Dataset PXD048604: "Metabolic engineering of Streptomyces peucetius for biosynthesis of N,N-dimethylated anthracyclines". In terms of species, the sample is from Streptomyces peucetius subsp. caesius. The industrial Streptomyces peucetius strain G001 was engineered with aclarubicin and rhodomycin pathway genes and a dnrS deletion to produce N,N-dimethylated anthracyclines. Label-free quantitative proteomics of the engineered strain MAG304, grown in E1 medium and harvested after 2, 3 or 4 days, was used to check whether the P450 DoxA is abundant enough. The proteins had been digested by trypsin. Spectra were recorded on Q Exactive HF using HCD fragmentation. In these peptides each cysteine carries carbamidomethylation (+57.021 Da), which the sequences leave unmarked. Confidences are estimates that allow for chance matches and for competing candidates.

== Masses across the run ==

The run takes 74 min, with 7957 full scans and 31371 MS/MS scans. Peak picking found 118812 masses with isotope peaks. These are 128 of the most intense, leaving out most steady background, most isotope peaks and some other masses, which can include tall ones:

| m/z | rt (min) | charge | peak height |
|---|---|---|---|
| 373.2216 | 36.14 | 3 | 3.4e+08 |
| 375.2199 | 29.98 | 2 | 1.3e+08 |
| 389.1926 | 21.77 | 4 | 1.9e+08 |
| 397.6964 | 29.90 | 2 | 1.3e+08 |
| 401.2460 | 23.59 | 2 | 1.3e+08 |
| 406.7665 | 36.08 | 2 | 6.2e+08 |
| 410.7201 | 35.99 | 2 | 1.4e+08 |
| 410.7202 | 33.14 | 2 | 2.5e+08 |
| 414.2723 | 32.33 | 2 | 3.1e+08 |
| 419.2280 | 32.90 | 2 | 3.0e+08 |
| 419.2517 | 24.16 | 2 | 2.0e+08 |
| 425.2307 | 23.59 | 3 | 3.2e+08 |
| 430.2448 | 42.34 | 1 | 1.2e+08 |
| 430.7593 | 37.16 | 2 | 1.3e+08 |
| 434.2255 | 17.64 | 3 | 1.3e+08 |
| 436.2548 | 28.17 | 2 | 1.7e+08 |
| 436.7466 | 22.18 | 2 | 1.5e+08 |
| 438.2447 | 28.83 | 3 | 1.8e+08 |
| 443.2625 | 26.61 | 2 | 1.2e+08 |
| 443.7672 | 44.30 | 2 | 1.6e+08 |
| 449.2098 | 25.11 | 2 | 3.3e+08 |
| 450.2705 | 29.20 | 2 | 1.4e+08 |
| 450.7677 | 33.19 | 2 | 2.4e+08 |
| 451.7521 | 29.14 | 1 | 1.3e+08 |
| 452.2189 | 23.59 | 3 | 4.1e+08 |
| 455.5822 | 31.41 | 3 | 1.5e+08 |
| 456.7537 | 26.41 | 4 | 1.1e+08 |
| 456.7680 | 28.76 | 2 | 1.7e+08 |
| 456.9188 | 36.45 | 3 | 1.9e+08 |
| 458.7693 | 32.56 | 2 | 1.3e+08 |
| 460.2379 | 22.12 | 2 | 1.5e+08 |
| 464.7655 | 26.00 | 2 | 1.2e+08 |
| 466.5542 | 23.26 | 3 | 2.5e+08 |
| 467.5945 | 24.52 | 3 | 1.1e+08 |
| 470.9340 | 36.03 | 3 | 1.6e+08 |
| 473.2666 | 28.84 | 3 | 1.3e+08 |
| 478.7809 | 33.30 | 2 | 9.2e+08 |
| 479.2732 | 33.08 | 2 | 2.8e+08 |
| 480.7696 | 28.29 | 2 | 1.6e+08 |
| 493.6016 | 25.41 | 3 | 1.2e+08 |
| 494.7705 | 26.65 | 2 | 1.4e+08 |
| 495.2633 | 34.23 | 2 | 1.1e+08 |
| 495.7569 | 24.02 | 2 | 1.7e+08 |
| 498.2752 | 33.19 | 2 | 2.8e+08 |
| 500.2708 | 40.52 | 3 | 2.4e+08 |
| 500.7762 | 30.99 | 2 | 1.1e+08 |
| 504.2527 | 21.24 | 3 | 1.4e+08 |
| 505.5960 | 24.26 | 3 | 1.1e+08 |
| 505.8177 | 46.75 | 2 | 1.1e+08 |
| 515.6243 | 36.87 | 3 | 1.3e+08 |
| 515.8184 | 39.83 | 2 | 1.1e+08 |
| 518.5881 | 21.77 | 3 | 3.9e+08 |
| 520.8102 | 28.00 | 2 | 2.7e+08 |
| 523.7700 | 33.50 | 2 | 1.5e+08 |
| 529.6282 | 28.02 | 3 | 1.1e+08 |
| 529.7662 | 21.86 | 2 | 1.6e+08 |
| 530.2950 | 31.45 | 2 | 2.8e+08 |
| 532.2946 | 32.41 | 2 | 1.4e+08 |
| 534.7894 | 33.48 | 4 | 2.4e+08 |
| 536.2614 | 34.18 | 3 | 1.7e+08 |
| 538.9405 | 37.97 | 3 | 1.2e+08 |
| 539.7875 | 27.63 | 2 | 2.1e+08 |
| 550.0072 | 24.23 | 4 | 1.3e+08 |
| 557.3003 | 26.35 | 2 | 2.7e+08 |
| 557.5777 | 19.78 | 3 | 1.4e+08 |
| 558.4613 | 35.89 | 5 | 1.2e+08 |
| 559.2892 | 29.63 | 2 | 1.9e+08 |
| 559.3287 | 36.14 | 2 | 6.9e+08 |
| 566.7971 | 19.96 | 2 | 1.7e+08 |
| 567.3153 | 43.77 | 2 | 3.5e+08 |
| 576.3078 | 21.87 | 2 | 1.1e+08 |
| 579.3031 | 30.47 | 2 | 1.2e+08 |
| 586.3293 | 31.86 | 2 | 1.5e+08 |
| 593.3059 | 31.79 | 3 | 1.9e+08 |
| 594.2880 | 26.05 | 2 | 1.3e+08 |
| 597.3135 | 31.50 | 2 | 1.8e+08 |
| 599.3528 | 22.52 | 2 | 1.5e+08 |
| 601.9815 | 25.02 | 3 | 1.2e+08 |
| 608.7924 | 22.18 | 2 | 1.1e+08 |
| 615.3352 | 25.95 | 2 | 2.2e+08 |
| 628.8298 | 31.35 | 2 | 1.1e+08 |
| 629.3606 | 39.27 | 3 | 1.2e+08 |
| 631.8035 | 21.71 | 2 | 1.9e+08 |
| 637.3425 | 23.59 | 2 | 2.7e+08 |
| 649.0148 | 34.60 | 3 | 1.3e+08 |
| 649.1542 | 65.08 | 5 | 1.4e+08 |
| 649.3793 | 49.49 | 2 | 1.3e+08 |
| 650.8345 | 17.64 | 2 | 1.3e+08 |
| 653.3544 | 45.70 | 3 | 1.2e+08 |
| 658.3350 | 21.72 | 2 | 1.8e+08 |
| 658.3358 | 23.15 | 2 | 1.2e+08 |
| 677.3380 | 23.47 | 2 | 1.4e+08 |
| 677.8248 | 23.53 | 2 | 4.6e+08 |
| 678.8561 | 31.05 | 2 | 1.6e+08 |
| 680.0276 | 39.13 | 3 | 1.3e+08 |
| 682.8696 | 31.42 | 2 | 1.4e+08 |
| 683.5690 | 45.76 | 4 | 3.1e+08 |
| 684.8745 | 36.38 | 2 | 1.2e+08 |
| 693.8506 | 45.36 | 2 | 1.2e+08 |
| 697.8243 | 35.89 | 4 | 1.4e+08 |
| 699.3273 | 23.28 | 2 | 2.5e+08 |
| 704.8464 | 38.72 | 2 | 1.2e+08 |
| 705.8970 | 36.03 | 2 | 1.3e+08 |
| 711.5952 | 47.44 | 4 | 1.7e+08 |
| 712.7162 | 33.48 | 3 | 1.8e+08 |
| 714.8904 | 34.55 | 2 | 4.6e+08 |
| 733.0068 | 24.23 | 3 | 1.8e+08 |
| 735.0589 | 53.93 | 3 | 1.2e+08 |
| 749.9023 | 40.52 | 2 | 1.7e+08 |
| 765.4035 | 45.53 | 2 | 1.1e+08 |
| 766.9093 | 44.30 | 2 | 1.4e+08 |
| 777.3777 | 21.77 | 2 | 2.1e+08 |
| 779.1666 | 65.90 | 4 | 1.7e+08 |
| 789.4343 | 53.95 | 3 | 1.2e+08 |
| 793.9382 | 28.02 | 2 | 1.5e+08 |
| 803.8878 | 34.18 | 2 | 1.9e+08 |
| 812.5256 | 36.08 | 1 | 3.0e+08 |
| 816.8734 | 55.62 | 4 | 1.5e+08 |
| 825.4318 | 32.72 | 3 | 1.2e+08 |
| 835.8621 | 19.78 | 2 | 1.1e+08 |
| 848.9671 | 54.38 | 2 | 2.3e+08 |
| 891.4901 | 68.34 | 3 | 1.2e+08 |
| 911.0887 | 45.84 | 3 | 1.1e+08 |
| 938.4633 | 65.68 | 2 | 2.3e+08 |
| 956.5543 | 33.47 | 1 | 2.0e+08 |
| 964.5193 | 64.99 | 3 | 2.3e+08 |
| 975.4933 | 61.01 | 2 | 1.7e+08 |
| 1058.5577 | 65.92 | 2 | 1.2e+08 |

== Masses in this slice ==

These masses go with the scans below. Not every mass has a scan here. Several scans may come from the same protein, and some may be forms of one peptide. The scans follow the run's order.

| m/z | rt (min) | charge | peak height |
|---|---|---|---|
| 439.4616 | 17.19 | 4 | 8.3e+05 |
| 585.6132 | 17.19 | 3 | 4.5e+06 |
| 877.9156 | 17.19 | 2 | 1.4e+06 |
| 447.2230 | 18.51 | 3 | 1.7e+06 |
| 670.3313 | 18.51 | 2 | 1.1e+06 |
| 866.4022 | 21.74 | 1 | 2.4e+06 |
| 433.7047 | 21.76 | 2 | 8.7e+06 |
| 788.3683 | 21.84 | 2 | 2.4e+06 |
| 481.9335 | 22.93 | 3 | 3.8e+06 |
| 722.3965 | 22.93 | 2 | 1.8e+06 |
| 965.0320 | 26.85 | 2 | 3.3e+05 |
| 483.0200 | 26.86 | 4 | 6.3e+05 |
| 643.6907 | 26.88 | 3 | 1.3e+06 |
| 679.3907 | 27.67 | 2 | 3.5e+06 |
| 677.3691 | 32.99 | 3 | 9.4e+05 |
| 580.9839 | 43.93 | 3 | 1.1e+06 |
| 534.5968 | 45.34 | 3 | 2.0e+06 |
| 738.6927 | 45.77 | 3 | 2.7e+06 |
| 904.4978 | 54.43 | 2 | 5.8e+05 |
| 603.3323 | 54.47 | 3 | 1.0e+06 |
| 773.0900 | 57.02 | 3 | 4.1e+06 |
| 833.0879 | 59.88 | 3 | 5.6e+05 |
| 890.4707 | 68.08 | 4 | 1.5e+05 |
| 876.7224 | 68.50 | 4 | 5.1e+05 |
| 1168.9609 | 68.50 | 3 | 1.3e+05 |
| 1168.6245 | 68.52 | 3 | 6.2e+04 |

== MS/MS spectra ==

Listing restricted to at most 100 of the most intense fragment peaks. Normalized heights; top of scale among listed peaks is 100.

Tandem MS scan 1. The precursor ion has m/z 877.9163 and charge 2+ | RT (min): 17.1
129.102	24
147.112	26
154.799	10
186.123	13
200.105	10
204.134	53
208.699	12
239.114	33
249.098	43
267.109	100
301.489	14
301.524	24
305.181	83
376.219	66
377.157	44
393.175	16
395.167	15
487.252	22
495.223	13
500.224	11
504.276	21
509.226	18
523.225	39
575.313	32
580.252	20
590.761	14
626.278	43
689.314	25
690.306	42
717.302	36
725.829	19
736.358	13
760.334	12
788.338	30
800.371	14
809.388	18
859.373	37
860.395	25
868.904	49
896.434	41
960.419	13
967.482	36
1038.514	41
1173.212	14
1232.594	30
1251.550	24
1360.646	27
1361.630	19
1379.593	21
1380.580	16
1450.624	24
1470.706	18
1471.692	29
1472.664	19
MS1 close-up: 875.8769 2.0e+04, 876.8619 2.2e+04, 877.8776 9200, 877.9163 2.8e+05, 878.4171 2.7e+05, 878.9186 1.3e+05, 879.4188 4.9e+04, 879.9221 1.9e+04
Possible peptides:
1) HEQGAGHAATGYAQATGK	99%
Interpreted peaks:
- y1-H2O, 129.102
- y1, 147.112
- y2-H2O, 186.123
- y2, 204.134
- a2, 239.114
- b2-H2O, 249.098
- b2, 267.109
- y3, 305.181
- y4, 376.219
- b3-H2O, 377.157
- int ATGY, 393.175
- b3, 395.167
- y5-NH3, 487.252
- b11-H2O^2+, 500.224
- y5, 504.276
- b11^2+, 509.226
- b5, 523.225
- y6, 575.313
- b6, 580.252
- b12^2+, 590.761
- b13^2+, 626.278
- a7, 689.314
- b14^2+, 690.306
- b7, 717.302
- b15^2+, 725.829
- y16-NH3^2+, 736.358
- b8, 788.338
- y17-H2O^2+, 800.371
- y17^2+, 809.388
- b9, 859.373
- precursor-H2O^2+, 868.904
- y9, 896.434
- b10, 960.419
- y10, 967.482
- y11, 1038.514
- y13, 1232.594
- b13, 1251.550
- y15, 1360.646
- b14, 1379.593
- b15, 1450.624
- y16-H2O, 1470.706
- y16-NH3, 1471.692

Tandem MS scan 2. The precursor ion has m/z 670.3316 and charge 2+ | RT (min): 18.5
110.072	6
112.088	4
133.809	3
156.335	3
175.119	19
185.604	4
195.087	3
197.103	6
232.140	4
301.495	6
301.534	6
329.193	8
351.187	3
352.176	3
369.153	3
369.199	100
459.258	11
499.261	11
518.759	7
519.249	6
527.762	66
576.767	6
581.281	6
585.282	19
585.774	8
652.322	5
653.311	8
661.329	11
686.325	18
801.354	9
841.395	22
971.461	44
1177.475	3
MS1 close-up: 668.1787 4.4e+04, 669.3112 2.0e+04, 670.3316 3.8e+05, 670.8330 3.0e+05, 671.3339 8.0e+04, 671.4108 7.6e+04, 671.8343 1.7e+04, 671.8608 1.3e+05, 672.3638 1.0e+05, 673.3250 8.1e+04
Possible peptides:
1) IGN(deam)GRPYPDHGR	99%
Protein: Type II toxin-antitoxin system VapB family antitoxin (OGH68_17680, A0ABY6I808)
Interpreted peaks:
- immonium H, 110.072
- immonium R-NH3, 112.088
- y1, 175.119
- int HG, 195.087
- y2, 232.140
- y3-H2O, 351.187
- y3-NH3, 352.176
- y3, 369.199
- b5, 499.261
- y9-H2O^2+, 518.759
- y9-NH3^2+, 519.249
- y9^2+, 527.762
- y10-NH3^2+, 576.767
- y5, 581.281
- y10^2+, 585.282
- precursor-H2O^2+, 661.329
- y7, 841.395
- b9, 971.461

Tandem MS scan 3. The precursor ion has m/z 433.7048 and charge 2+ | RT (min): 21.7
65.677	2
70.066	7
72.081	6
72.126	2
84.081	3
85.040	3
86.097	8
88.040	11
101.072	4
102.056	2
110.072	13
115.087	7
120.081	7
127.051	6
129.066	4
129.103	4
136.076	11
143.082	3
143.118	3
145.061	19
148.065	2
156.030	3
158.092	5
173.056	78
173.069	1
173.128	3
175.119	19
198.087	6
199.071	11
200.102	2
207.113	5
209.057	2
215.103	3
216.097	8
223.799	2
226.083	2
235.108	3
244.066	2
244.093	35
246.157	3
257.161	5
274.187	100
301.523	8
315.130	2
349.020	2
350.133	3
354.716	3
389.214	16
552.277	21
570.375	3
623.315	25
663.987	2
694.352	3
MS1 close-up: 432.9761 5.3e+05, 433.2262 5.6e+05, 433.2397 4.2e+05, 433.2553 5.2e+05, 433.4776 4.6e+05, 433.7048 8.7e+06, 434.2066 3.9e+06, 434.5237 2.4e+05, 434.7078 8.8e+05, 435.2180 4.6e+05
Possible peptides:
1) DGAAYDVR	99%
Interpreted peaks:
- immonium V, 72.081
- a1, 88.040
- int GA-CO, 101.072
- int AA-CO, 115.087
- int GA, 129.066
- immonium Y, 136.076
- int AA, 143.082
- a2, 145.061
- y1-NH3, 158.092
- b2, 173.056
- y1, 175.119
- int GAA, 200.102
- int AY-CO, 207.113
- int DV, 215.103
- a3, 216.097
- b3-H2O, 226.083
- int AY, 235.108
- b3, 244.093
- y2-NH3, 257.161
- y2, 274.187
- b4, 315.130
- int AYD, 350.133
- y3, 389.214
- y4, 552.277
- y5, 623.315
- y6, 694.352

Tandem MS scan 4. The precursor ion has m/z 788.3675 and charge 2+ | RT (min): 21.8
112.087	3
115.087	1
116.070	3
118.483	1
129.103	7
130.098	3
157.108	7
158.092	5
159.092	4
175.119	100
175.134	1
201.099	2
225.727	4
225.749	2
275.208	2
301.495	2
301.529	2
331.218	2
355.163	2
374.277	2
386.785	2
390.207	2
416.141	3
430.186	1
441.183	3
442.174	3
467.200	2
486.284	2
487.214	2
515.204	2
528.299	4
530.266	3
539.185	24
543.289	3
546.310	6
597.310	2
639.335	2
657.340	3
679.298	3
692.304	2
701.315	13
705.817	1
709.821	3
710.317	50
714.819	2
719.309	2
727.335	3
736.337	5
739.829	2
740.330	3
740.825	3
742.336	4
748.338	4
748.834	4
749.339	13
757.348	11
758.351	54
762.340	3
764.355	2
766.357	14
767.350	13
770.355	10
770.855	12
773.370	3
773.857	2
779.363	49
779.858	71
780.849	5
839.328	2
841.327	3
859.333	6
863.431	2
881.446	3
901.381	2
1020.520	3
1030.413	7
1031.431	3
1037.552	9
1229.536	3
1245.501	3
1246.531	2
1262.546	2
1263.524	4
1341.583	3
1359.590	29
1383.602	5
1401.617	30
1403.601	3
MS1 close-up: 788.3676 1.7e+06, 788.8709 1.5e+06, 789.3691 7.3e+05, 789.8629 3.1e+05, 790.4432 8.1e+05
Possible peptides: no peptide assigned

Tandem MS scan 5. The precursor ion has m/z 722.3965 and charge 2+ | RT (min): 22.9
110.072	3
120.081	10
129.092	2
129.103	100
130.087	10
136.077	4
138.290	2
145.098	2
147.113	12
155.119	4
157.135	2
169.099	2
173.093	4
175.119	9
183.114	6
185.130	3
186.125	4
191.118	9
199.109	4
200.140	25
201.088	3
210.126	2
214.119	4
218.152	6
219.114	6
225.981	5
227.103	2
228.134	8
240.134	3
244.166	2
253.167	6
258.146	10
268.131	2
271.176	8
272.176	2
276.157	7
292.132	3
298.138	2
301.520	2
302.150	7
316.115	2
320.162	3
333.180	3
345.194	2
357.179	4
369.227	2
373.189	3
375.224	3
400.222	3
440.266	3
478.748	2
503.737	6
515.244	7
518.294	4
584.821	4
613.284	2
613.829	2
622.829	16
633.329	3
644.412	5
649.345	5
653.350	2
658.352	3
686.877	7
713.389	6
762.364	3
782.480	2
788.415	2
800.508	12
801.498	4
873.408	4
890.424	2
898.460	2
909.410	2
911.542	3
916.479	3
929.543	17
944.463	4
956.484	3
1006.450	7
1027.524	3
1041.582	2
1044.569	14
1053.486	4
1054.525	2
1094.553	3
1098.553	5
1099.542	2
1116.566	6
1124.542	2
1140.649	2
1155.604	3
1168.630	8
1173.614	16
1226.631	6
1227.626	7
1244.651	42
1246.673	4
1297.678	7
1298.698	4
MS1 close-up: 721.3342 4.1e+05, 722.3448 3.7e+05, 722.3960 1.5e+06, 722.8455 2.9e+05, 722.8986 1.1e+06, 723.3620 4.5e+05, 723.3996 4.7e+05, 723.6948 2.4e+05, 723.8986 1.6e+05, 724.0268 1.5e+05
Possible peptides:
1) AKAEDEGVRIVEK	99%
Interpreted peaks:
- y1-H2O, 129.103
- y1-NH3, 130.087
- y1, 147.113
- int AE-CO, 173.093
- b2-NH3, 183.114
- b2, 200.140
- int AE, 201.088
- b3-H2O, 253.167
- y2-H2O, 258.146
- b3, 271.176
- y2, 276.157
- int AED, 316.115
- y3, 375.224
- b4, 400.222
- b9^2+, 478.748
- b5, 515.244
- b11^2+, 584.821
- y11-H2O^2+, 613.829
- y11^2+, 622.829
- y5, 644.412
- b12^2+, 649.345
- y12^2+, 686.877
- precursor-H2O^2+, 713.389
- y7, 800.508
- y8-H2O, 911.542
- y8, 929.543
- b9, 956.484
- y9, 1044.569
- y10-H2O, 1155.604
- b11, 1168.630
- y10, 1173.614
- y11-H2O, 1226.631
- y11-NH3, 1227.626
- y11, 1244.651
- b12, 1297.678

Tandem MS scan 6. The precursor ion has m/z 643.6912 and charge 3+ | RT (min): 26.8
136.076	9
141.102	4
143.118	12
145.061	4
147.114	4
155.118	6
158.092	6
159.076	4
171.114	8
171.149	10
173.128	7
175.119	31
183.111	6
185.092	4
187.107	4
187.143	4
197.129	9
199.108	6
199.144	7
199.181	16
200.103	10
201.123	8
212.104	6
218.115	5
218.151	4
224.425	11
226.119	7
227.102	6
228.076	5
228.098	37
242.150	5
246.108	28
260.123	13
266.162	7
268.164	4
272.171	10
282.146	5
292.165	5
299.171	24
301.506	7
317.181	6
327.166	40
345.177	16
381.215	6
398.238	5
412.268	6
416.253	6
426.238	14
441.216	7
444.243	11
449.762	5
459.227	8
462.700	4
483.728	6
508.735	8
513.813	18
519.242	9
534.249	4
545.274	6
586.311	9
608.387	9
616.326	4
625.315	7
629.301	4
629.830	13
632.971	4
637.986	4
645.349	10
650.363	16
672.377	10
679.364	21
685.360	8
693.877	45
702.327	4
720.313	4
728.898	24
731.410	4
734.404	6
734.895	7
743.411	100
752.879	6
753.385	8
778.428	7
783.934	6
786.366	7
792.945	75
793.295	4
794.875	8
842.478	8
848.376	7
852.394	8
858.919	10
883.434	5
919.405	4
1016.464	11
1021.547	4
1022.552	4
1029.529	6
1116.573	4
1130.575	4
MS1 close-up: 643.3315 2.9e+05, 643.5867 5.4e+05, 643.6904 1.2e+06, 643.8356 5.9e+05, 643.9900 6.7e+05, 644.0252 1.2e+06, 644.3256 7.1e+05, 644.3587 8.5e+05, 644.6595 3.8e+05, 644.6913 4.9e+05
Possible peptides:
1) SGTVVVSGTDVVRPSGQRK	99%
Interpreted peaks:
- b2, 145.061
- y1, 147.114
- int GT, 159.076
- int VV-CO, 171.149
- int TV-CO, 173.128
- int TV-H2O, 183.111
- int PS, 185.092
- int VS, 187.107
- int VV, 199.144
- int TV, 201.123
- a3, 218.115
- b3-H2O, 228.098
- b3, 246.108
- a4, 317.181
- b4-H2O, 327.166
- b4, 345.177
- a5, 416.253
- b5-H2O, 426.238
- b5, 444.243
- y9^2+, 513.813
- y12^2+, 650.363
- y6, 672.377
- y13-NH3^2+, 685.360
- y13^2+, 693.877
- y14-H2O^2+, 734.404
- y14-NH3^2+, 734.895
- y14^2+, 743.411
- y15-H2O^2+, 783.934
- y15^2+, 792.945
- y16^2+, 842.478

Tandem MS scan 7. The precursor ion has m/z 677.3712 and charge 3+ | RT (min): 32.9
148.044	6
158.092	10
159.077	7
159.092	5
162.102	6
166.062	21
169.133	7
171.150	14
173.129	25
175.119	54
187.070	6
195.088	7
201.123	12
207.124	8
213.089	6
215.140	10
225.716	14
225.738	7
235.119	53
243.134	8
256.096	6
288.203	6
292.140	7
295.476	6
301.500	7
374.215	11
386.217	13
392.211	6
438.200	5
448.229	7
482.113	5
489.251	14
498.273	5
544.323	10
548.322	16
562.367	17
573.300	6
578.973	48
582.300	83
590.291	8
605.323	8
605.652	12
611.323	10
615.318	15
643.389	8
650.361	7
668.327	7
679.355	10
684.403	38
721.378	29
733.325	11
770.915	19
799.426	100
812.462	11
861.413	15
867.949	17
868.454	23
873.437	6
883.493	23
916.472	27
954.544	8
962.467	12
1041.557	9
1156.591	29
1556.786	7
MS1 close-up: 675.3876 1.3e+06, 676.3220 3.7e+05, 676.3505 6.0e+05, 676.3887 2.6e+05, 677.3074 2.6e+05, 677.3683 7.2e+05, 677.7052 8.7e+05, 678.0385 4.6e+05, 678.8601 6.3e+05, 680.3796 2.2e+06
Possible peptides:
1) VVPHGVSLGLGGADRPSQQR	90%
Interpreted peaks:
- y1-NH3, 158.092
- a2, 171.150
- y1, 175.119
- int PHG, 292.140
- y6^2+, 386.217
- y17^3+, 578.973
- y18^3+, 611.323
- y5, 615.318
- y14^2+, 721.378
- y15^2+, 770.915
- y16^2+, 799.426
- y17^2+, 867.949
- y7-H2O, 868.454
- y18^2+, 916.472

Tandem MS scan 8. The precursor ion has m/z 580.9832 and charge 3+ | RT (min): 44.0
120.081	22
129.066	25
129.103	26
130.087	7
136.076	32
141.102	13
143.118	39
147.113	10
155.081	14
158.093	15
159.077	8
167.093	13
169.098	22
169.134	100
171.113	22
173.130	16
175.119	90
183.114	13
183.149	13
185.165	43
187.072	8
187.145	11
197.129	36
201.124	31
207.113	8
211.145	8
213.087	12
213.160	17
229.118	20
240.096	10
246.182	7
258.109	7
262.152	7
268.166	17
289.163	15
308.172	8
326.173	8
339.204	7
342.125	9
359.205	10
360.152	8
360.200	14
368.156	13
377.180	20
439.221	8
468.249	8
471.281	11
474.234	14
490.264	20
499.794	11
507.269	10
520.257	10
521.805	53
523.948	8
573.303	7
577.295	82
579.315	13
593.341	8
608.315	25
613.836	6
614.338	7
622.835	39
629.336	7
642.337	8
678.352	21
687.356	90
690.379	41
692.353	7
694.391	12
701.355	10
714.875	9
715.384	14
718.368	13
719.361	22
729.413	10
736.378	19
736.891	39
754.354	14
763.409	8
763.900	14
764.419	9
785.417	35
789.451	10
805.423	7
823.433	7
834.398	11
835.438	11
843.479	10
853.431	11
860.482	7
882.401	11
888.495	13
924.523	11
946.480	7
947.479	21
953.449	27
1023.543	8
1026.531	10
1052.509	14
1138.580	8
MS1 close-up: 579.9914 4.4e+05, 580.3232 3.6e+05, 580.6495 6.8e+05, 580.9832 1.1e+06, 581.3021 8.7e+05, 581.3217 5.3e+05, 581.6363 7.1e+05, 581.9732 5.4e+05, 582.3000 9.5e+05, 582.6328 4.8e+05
Possible peptides:
1) AVPVESDTPLSEALRR with an M+1 precursor	99%
Protein: Zinc metalloprotease (OGH68_06910, A0ABY6I651)
Interpreted peaks:
- a2, 143.118
- y1-NH3, 158.093
- b2, 171.113
- y1, 175.119
- b3, 268.166
- int PVE, 326.173
- y8^2+, 471.281
- y9^2+, 521.805
- y14^3+, 523.948
- y10^2+, 579.315
- y11^2+, 622.835
- y12-H2O^2+, 678.352
- y12^2+, 687.356
- y13^2+, 736.891
- y14^2+, 785.417
- y8-NH3, 924.523

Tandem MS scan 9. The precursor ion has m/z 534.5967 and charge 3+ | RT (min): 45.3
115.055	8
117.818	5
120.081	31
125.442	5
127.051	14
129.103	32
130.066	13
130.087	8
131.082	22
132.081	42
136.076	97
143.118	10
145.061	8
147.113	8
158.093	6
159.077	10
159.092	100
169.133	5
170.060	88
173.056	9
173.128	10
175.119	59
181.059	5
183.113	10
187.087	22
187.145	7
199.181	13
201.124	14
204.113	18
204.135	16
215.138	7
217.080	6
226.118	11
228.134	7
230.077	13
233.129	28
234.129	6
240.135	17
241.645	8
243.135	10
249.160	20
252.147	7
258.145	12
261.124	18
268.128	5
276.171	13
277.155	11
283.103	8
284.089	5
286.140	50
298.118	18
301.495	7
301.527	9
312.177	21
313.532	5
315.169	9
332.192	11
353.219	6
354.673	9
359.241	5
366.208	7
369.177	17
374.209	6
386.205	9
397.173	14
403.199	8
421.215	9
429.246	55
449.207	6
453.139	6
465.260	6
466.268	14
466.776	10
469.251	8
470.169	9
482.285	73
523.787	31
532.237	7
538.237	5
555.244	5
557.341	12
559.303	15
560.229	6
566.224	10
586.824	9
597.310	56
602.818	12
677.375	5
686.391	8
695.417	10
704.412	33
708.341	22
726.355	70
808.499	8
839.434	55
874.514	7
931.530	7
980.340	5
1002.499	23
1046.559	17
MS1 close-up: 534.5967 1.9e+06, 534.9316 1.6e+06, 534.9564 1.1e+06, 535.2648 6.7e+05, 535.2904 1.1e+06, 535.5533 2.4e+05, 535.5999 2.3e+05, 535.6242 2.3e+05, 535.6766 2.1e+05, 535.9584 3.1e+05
Possible peptides:
1) WQGDLYLEDGLHR	99%
Protein: Type II toxin-antitoxin system VapB family antitoxin (OGH68_17680, A0ABY6I808)
Interpreted peaks:
- immonium Y, 136.076
- y1-NH3, 158.093
- immonium W, 159.092
- y1, 175.119
- y4-NH3^2+, 233.129
- y4^2+, 241.645
- int GDL, 286.140
- b2-NH3, 298.118
- y2, 312.177
- y6-H2O^2+, 354.673
- y4-NH3, 465.260
- b4-NH3, 470.169
- y4, 482.285
- y5, 597.310
- y12^2+, 708.341
- y6, 726.355
- y7, 839.434
- y8, 1002.499

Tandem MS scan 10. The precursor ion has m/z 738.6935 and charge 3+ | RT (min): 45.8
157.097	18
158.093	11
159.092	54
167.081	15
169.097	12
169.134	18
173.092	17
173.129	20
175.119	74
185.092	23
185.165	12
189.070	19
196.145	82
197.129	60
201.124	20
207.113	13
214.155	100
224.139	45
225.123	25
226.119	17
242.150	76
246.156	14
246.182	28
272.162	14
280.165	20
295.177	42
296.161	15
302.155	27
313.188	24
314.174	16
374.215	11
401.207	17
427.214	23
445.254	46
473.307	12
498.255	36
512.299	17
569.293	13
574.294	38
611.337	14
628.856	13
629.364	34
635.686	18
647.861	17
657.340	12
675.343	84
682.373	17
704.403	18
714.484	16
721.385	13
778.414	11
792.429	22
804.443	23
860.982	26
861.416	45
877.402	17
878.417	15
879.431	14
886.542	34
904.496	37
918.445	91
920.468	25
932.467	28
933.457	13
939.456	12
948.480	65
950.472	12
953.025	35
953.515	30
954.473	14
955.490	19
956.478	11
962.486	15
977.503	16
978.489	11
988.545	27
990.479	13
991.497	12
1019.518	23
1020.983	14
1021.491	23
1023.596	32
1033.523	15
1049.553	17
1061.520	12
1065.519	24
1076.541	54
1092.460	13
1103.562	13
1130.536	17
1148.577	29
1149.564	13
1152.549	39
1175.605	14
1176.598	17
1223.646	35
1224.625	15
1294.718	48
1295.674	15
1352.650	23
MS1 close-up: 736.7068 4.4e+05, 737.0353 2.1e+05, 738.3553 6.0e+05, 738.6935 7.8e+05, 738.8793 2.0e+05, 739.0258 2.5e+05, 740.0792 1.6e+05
Possible peptides:
1) ATYCRPQIASFGWTEAQAR with an M+1 precursor	99%
Interpreted peaks:
- y1-NH3, 158.093
- immonium W, 159.092
- b2, 173.092
- y1, 175.119
- y2, 246.156
- int IAS, 272.162
- int QIA, 313.188
- y3, 374.215
- y4, 445.254
- y5, 574.294
- y6-H2O, 657.340
- y6, 675.343
- y7, 861.416
- b7, 877.402
- y8, 918.445
- y16^2+, 939.456
- a8, 962.486
- b8, 990.479
- y17^2+, 1020.983
- y17^2+ M+1, 1021.491
- a9, 1033.523
- b9, 1061.520
- y9, 1065.519
- b10-H2O, 1130.536
- y10, 1152.549
- b12, 1352.650

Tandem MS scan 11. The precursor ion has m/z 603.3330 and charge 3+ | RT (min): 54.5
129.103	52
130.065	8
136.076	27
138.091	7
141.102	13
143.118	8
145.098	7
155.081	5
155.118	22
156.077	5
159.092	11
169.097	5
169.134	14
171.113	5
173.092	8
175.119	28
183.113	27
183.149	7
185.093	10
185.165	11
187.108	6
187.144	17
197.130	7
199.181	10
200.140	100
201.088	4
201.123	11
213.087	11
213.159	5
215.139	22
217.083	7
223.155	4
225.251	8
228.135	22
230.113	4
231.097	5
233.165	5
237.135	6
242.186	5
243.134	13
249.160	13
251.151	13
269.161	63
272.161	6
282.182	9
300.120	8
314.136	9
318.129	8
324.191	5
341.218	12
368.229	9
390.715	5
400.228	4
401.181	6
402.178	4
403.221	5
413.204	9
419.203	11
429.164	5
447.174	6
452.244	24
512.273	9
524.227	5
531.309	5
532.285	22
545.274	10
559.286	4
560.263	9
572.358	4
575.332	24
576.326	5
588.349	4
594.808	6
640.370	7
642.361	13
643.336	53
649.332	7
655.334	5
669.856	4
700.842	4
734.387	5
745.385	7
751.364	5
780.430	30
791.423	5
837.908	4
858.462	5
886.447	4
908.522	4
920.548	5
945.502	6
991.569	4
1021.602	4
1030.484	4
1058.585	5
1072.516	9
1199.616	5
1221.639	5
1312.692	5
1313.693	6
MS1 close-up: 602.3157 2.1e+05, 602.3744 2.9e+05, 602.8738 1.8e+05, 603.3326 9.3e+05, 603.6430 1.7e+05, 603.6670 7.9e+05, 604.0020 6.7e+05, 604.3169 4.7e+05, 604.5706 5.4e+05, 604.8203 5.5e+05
Possible peptides:
1) NLLETTDLKPSEVVHL	99%
Interpreted peaks:
- a2, 200.140
- b2, 228.135
- y2-H2O, 251.151
- y2, 269.161
- int TTD-H2O, 300.120
- int PSE, 314.136
- int TTD, 318.129
- b3-NH3, 324.191
- b3, 341.218
- y3, 368.229
- y7^2+, 390.715
- int PSEV, 413.204
- int ETTD, 447.174
- b4-H2O, 452.244
- int PSEVV, 512.273
- int PSEVVH, 649.332
- b6-NH3, 655.334
- y13^2+, 734.387
- y7, 780.430
- y8, 908.522
- y9, 1021.602

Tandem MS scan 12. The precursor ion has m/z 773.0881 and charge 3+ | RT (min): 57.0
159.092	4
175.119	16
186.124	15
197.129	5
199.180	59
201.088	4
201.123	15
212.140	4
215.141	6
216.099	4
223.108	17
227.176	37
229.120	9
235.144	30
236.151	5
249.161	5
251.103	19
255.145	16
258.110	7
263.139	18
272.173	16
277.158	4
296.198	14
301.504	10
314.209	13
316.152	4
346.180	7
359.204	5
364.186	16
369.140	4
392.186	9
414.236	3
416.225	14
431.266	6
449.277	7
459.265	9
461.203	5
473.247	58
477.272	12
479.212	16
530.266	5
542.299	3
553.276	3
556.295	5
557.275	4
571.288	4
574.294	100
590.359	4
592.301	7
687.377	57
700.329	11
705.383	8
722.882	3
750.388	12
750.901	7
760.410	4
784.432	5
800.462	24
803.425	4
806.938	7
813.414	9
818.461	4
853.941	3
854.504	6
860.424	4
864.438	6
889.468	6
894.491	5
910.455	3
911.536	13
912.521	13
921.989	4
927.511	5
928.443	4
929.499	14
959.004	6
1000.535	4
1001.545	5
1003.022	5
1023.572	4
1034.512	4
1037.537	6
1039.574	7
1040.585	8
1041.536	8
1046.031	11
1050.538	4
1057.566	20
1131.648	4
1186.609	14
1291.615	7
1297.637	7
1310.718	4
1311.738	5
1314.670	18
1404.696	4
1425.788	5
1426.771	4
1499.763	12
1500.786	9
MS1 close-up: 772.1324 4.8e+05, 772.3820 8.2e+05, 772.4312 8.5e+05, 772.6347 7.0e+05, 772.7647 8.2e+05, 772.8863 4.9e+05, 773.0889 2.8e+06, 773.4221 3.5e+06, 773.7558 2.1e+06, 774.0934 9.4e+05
Possible peptides:
1) ILSYIDIGKQEGAELLTGGSPR	99%
Interpreted peaks:
- y1, 175.119
- int GK, 186.124
- int LT-H2O, 197.129
- a2, 199.180
- int AE, 201.088
- int LS, 201.123
- int LT, 215.141
- int TGG, 216.099
- int SY-CO, 223.108
- b2, 227.176
- int ID, 229.120
- int SY, 251.103
- y2-NH3, 255.145
- int QE, 258.110
- y2, 272.173
- b3-H2O, 296.198
- b3, 314.209
- y3, 359.204
- int LSY, 364.186
- int DIGK, 414.236
- y4, 416.225
- a4, 449.277
- b4-H2O, 459.265
- y5, 473.247
- b4, 477.272
- int SYID, 479.212
- y6-NH3, 557.275
- y6, 574.294
- b5, 590.359
- y7, 687.377
- b6, 705.383
- y15^2+, 750.388
- y8, 800.462
- y16^2+, 806.938
- b7, 818.461
- y17^2+, 864.438
- y9, 929.499
- y10, 1000.535
- y10 M+1, 1001.545
- y20-NH3^2+, 1037.537
- y20^2+, 1046.031
- y11, 1057.566
- b10, 1131.648
- y12, 1186.609
- y13-NH3, 1297.637
- y13, 1314.670
- y15, 1499.763

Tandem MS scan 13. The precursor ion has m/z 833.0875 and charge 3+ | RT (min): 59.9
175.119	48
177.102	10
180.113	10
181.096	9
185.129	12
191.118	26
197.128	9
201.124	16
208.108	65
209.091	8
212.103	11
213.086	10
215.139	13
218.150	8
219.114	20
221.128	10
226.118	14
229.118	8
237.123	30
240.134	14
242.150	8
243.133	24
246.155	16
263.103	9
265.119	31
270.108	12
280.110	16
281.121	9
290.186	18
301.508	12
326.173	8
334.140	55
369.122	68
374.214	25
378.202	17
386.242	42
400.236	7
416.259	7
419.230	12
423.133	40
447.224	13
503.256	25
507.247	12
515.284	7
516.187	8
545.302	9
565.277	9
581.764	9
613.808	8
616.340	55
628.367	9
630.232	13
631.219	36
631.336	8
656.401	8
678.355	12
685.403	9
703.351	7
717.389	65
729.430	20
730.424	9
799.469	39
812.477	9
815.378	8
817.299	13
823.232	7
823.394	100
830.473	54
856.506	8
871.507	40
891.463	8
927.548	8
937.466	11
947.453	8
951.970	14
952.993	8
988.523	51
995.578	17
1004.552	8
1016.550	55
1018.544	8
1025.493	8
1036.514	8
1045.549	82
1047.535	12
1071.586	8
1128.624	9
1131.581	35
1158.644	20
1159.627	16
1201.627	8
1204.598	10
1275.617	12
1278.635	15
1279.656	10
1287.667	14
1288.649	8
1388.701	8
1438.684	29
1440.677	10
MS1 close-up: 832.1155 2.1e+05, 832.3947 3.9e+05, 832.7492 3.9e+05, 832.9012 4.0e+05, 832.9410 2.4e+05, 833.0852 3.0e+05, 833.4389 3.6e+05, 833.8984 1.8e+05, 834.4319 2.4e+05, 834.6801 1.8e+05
Possible peptides:
1) AFDLFPMTHHVECVAILEPAAK with an M+1 precursor	85%
Interpreted peaks:
- a2, 191.118
- y2-NH3, 201.124
- y2, 218.150
- b2, 219.114
- b3, 334.140
- y4, 386.242
- a4, 419.230
- b4, 447.224
- y5, 515.284
- y6, 628.367
- y8, 812.477
- y17^2+, 951.970
- y10, 1071.586
- y21-NH3^2+, 1204.598

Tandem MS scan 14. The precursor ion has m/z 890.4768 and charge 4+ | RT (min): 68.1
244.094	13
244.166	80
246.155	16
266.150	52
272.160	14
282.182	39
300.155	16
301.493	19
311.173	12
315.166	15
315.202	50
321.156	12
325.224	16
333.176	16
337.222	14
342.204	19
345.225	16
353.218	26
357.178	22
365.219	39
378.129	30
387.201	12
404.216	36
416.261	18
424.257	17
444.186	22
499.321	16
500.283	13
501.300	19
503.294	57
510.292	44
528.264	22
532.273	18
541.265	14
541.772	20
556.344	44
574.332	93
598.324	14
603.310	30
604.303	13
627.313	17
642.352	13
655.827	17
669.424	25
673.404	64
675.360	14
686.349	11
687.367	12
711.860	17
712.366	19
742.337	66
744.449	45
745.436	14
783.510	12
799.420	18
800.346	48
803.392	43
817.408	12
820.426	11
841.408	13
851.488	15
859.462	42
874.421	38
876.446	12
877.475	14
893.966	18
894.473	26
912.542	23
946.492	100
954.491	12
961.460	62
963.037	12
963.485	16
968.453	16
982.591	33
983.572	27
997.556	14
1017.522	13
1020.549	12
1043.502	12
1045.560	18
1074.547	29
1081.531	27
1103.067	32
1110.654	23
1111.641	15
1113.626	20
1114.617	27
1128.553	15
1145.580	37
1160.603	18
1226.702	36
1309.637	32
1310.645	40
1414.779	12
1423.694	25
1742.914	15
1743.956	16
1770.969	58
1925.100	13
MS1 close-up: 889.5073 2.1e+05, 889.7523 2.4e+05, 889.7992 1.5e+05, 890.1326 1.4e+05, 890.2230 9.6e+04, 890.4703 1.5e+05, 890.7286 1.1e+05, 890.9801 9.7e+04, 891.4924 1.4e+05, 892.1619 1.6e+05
Possible peptides:
1) ILDGELLSLRPFSESLPPAVFDDVSDAVASAVAR with an M+2 precursor	90%
Interpreted peaks:
- y2, 246.155
- int PPA, 266.150
- int GEL, 300.155
- b3, 342.204
- y3, 345.225
- int DAVA, 357.178
- int PPAV, 365.219
- int FDD, 378.129
- y4, 416.261
- y5, 503.294
- b5, 528.264
- y6, 574.332
- int PPAVFD, 627.313
- y7, 673.404
- y14^2+, 711.860
- y14^2+ M+1, 712.366
- y8, 744.449
- b15-H2O^2+, 820.426
- y9, 859.462
- b16-NH3^2+, 877.475
- y18^2+, 893.966
- y18^2+ M+1, 894.473
- y10, 946.492
- y11, 1045.560
- b10, 1110.654
- y12, 1160.603
- b16, 1770.969

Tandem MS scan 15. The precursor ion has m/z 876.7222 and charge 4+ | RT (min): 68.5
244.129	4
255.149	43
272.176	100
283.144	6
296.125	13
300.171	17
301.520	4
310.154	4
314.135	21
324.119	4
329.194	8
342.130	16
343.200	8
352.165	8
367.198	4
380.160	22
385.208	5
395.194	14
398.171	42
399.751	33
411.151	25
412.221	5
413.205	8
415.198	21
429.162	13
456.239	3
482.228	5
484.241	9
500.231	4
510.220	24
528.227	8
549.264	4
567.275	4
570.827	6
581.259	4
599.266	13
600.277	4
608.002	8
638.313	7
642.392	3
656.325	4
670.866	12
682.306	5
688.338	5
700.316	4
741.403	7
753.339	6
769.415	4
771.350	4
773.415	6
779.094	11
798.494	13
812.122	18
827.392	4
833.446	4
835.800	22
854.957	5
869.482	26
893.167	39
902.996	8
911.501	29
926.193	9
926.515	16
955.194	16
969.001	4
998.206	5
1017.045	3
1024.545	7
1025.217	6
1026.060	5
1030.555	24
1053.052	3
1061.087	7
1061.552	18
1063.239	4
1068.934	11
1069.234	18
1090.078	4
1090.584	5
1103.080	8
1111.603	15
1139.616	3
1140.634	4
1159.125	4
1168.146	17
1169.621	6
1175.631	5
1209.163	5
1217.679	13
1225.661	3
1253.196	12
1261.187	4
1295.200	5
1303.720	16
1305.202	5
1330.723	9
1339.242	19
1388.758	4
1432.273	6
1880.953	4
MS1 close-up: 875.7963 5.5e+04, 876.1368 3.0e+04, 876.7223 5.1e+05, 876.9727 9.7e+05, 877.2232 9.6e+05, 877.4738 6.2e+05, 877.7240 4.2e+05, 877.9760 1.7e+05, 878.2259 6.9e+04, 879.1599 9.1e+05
Possible peptides:
1) WIDPESVATAVITAIDLPRDAEINDLTVRPGR	99%
Interpreted peaks:
- int ATA, 244.129
- a2, 272.176
- int PES-H2O, 296.125
- b2, 300.171
- int PES, 314.135
- int DPE-H2O, 324.119
- y3, 329.194
- int DPE, 342.130
- y9^3+, 343.200
- y7^2+, 399.751
- int PESV, 413.205
- b3, 415.198
- int DPES, 429.162
- int PESVA, 484.241
- y10^2+, 570.827
- y16^3+, 608.002
- y12^2+, 670.866
- y20^3+, 741.403
- y21^3+, 779.094
- y7, 798.494
- y22^3+, 812.122
- b7, 827.392
- y23^3+, 835.800
- y15^2+, 854.957
- y24^3+, 869.482
- y25^3+, 893.167
- y16-NH3^2+, 902.996
- y16^2+, 911.501
- y26^3+, 926.193
- y27^3+, 955.194
- y17^2+, 969.001
- y28^3+, 998.206
- y18-NH3^2+, 1017.045
- y29^3+, 1030.555
- y19^2+, 1061.087
- y20-NH3^2+, 1103.080
- y20^2+, 1111.603
- y10, 1140.634
- y21-H2O^2+, 1159.125
- y21^2+, 1168.146
- y22-NH3^2+, 1209.163
- y22^2+, 1217.679
- y23^2+, 1253.196
- y24-NH3^2+, 1295.200
- y24^2+, 1303.720
- y25-NH3^2+, 1330.723
- y25^2+, 1339.242
- y26^2+, 1388.758
- y27^2+, 1432.273

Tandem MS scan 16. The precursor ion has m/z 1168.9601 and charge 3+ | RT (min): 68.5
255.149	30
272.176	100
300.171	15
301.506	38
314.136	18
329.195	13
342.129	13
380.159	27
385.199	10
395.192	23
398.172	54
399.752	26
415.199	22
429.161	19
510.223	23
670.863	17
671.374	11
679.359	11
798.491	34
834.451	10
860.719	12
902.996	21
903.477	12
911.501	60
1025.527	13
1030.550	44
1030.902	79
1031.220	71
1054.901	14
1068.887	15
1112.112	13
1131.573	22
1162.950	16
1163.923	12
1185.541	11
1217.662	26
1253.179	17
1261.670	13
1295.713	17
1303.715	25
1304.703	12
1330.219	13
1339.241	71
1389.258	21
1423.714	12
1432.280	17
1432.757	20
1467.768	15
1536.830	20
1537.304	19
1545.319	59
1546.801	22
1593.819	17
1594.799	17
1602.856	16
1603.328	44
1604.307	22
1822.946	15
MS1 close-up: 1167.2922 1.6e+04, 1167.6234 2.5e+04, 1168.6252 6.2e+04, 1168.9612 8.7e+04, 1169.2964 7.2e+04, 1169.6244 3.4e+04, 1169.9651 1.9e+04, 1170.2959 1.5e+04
Possible peptides:
1) WIDPESVATAVITAIDLPRDAEINDLTVRPGR with an M+1 precursor	90%
Interpreted peaks:
- a2, 272.176
- b2, 300.171
- int PES, 314.136
- y3, 329.195
- int DPE, 342.129
- y7^2+, 399.752
- b3, 415.199
- int DPES, 429.161
- y12^2+, 670.863
- y7, 798.491
- y16-NH3^2+, 902.996
- y16^2+, 911.501
- precursor-NH3^3+, 1162.950
- y22^2+, 1217.662
- y23^2+, 1253.179
- y24^2+, 1303.715
- y25-H2O^2+, 1330.219
- y25^2+, 1339.241
- y27^2+, 1432.280
- y29-NH3^2+, 1536.830
- y29^2+, 1545.319
- y14-H2O, 1593.819
- y14-NH3, 1594.799
- y30^2+, 1602.856

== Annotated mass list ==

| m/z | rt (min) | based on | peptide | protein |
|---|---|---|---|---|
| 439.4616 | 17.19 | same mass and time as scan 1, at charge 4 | HEQGAGHAATGYAQATGK | - |
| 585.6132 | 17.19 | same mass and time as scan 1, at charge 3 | HEQGAGHAATGYAQATGK | - |
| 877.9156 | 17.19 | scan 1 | HEQGAGHAATGYAQATGK | - |
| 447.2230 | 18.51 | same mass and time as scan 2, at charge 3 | IGN(deam)GRPYPDHGR | Type II toxin-antitoxin system VapB family antitoxin (A0ABY6I808) |
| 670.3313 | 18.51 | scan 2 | IGN(deam)GRPYPDHGR | Type II toxin-antitoxin system VapB family antitoxin (A0ABY6I808) |
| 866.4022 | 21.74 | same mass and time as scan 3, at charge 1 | DGAAYDVR | - |
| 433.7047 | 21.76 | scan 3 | DGAAYDVR | - |
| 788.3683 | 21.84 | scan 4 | unknown | - |
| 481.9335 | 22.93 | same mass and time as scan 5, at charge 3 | AKAEDEGVRIVEK | - |
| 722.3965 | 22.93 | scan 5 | AKAEDEGVRIVEK | - |
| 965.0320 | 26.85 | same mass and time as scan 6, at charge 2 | SGTVVVSGTDVVRPSGQRK | - |
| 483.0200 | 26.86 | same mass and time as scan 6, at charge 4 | SGTVVVSGTDVVRPSGQRK | - |
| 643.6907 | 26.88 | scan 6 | SGTVVVSGTDVVRPSGQRK | - |
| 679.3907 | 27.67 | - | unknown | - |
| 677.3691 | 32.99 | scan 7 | VVPHGVSLGLGGADRPSQQR | - |
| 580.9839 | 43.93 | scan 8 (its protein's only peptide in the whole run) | AVPVESDTPLSEALRR with an M+1 precursor | Zinc metalloprotease (A0ABY6I651) (rests on one peptide) |
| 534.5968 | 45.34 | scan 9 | WQGDLYLEDGLHR | Type II toxin-antitoxin system VapB family antitoxin (A0ABY6I808) |
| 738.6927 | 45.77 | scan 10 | ATYCRPQIASFGWTEAQAR with an M+1 precursor | - |
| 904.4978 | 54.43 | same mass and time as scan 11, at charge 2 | NLLETTDLKPSEVVHL | - |
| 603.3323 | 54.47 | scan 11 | NLLETTDLKPSEVVHL | - |
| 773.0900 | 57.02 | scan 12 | ILSYIDIGKQEGAELLTGGSPR | - |
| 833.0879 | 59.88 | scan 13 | AFDLFPMTHHVECVAILEPAAK with an M+1 precursor | - |
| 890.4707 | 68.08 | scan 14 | ILDGELLSLRPFSESLPPAVFDDVSDAVASAVAR with an M+2 precursor | - |
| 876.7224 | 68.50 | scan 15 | WIDPESVATAVITAIDLPRDAEINDLTVRPGR | - |
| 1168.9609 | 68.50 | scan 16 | WIDPESVATAVITAIDLPRDAEINDLTVRPGR with an M+1 precursor | - |
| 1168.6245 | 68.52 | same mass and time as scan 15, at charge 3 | WIDPESVATAVITAIDLPRDAEINDLTVRPGR | - |

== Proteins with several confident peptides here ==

- Scans 2 and 9: 2 peptides of Type II toxin-antitoxin system VapB family antitoxin (OGH68_17680, A0ABY6I808). These scans cover residues 6-17 and 66-78 of its 98 residues.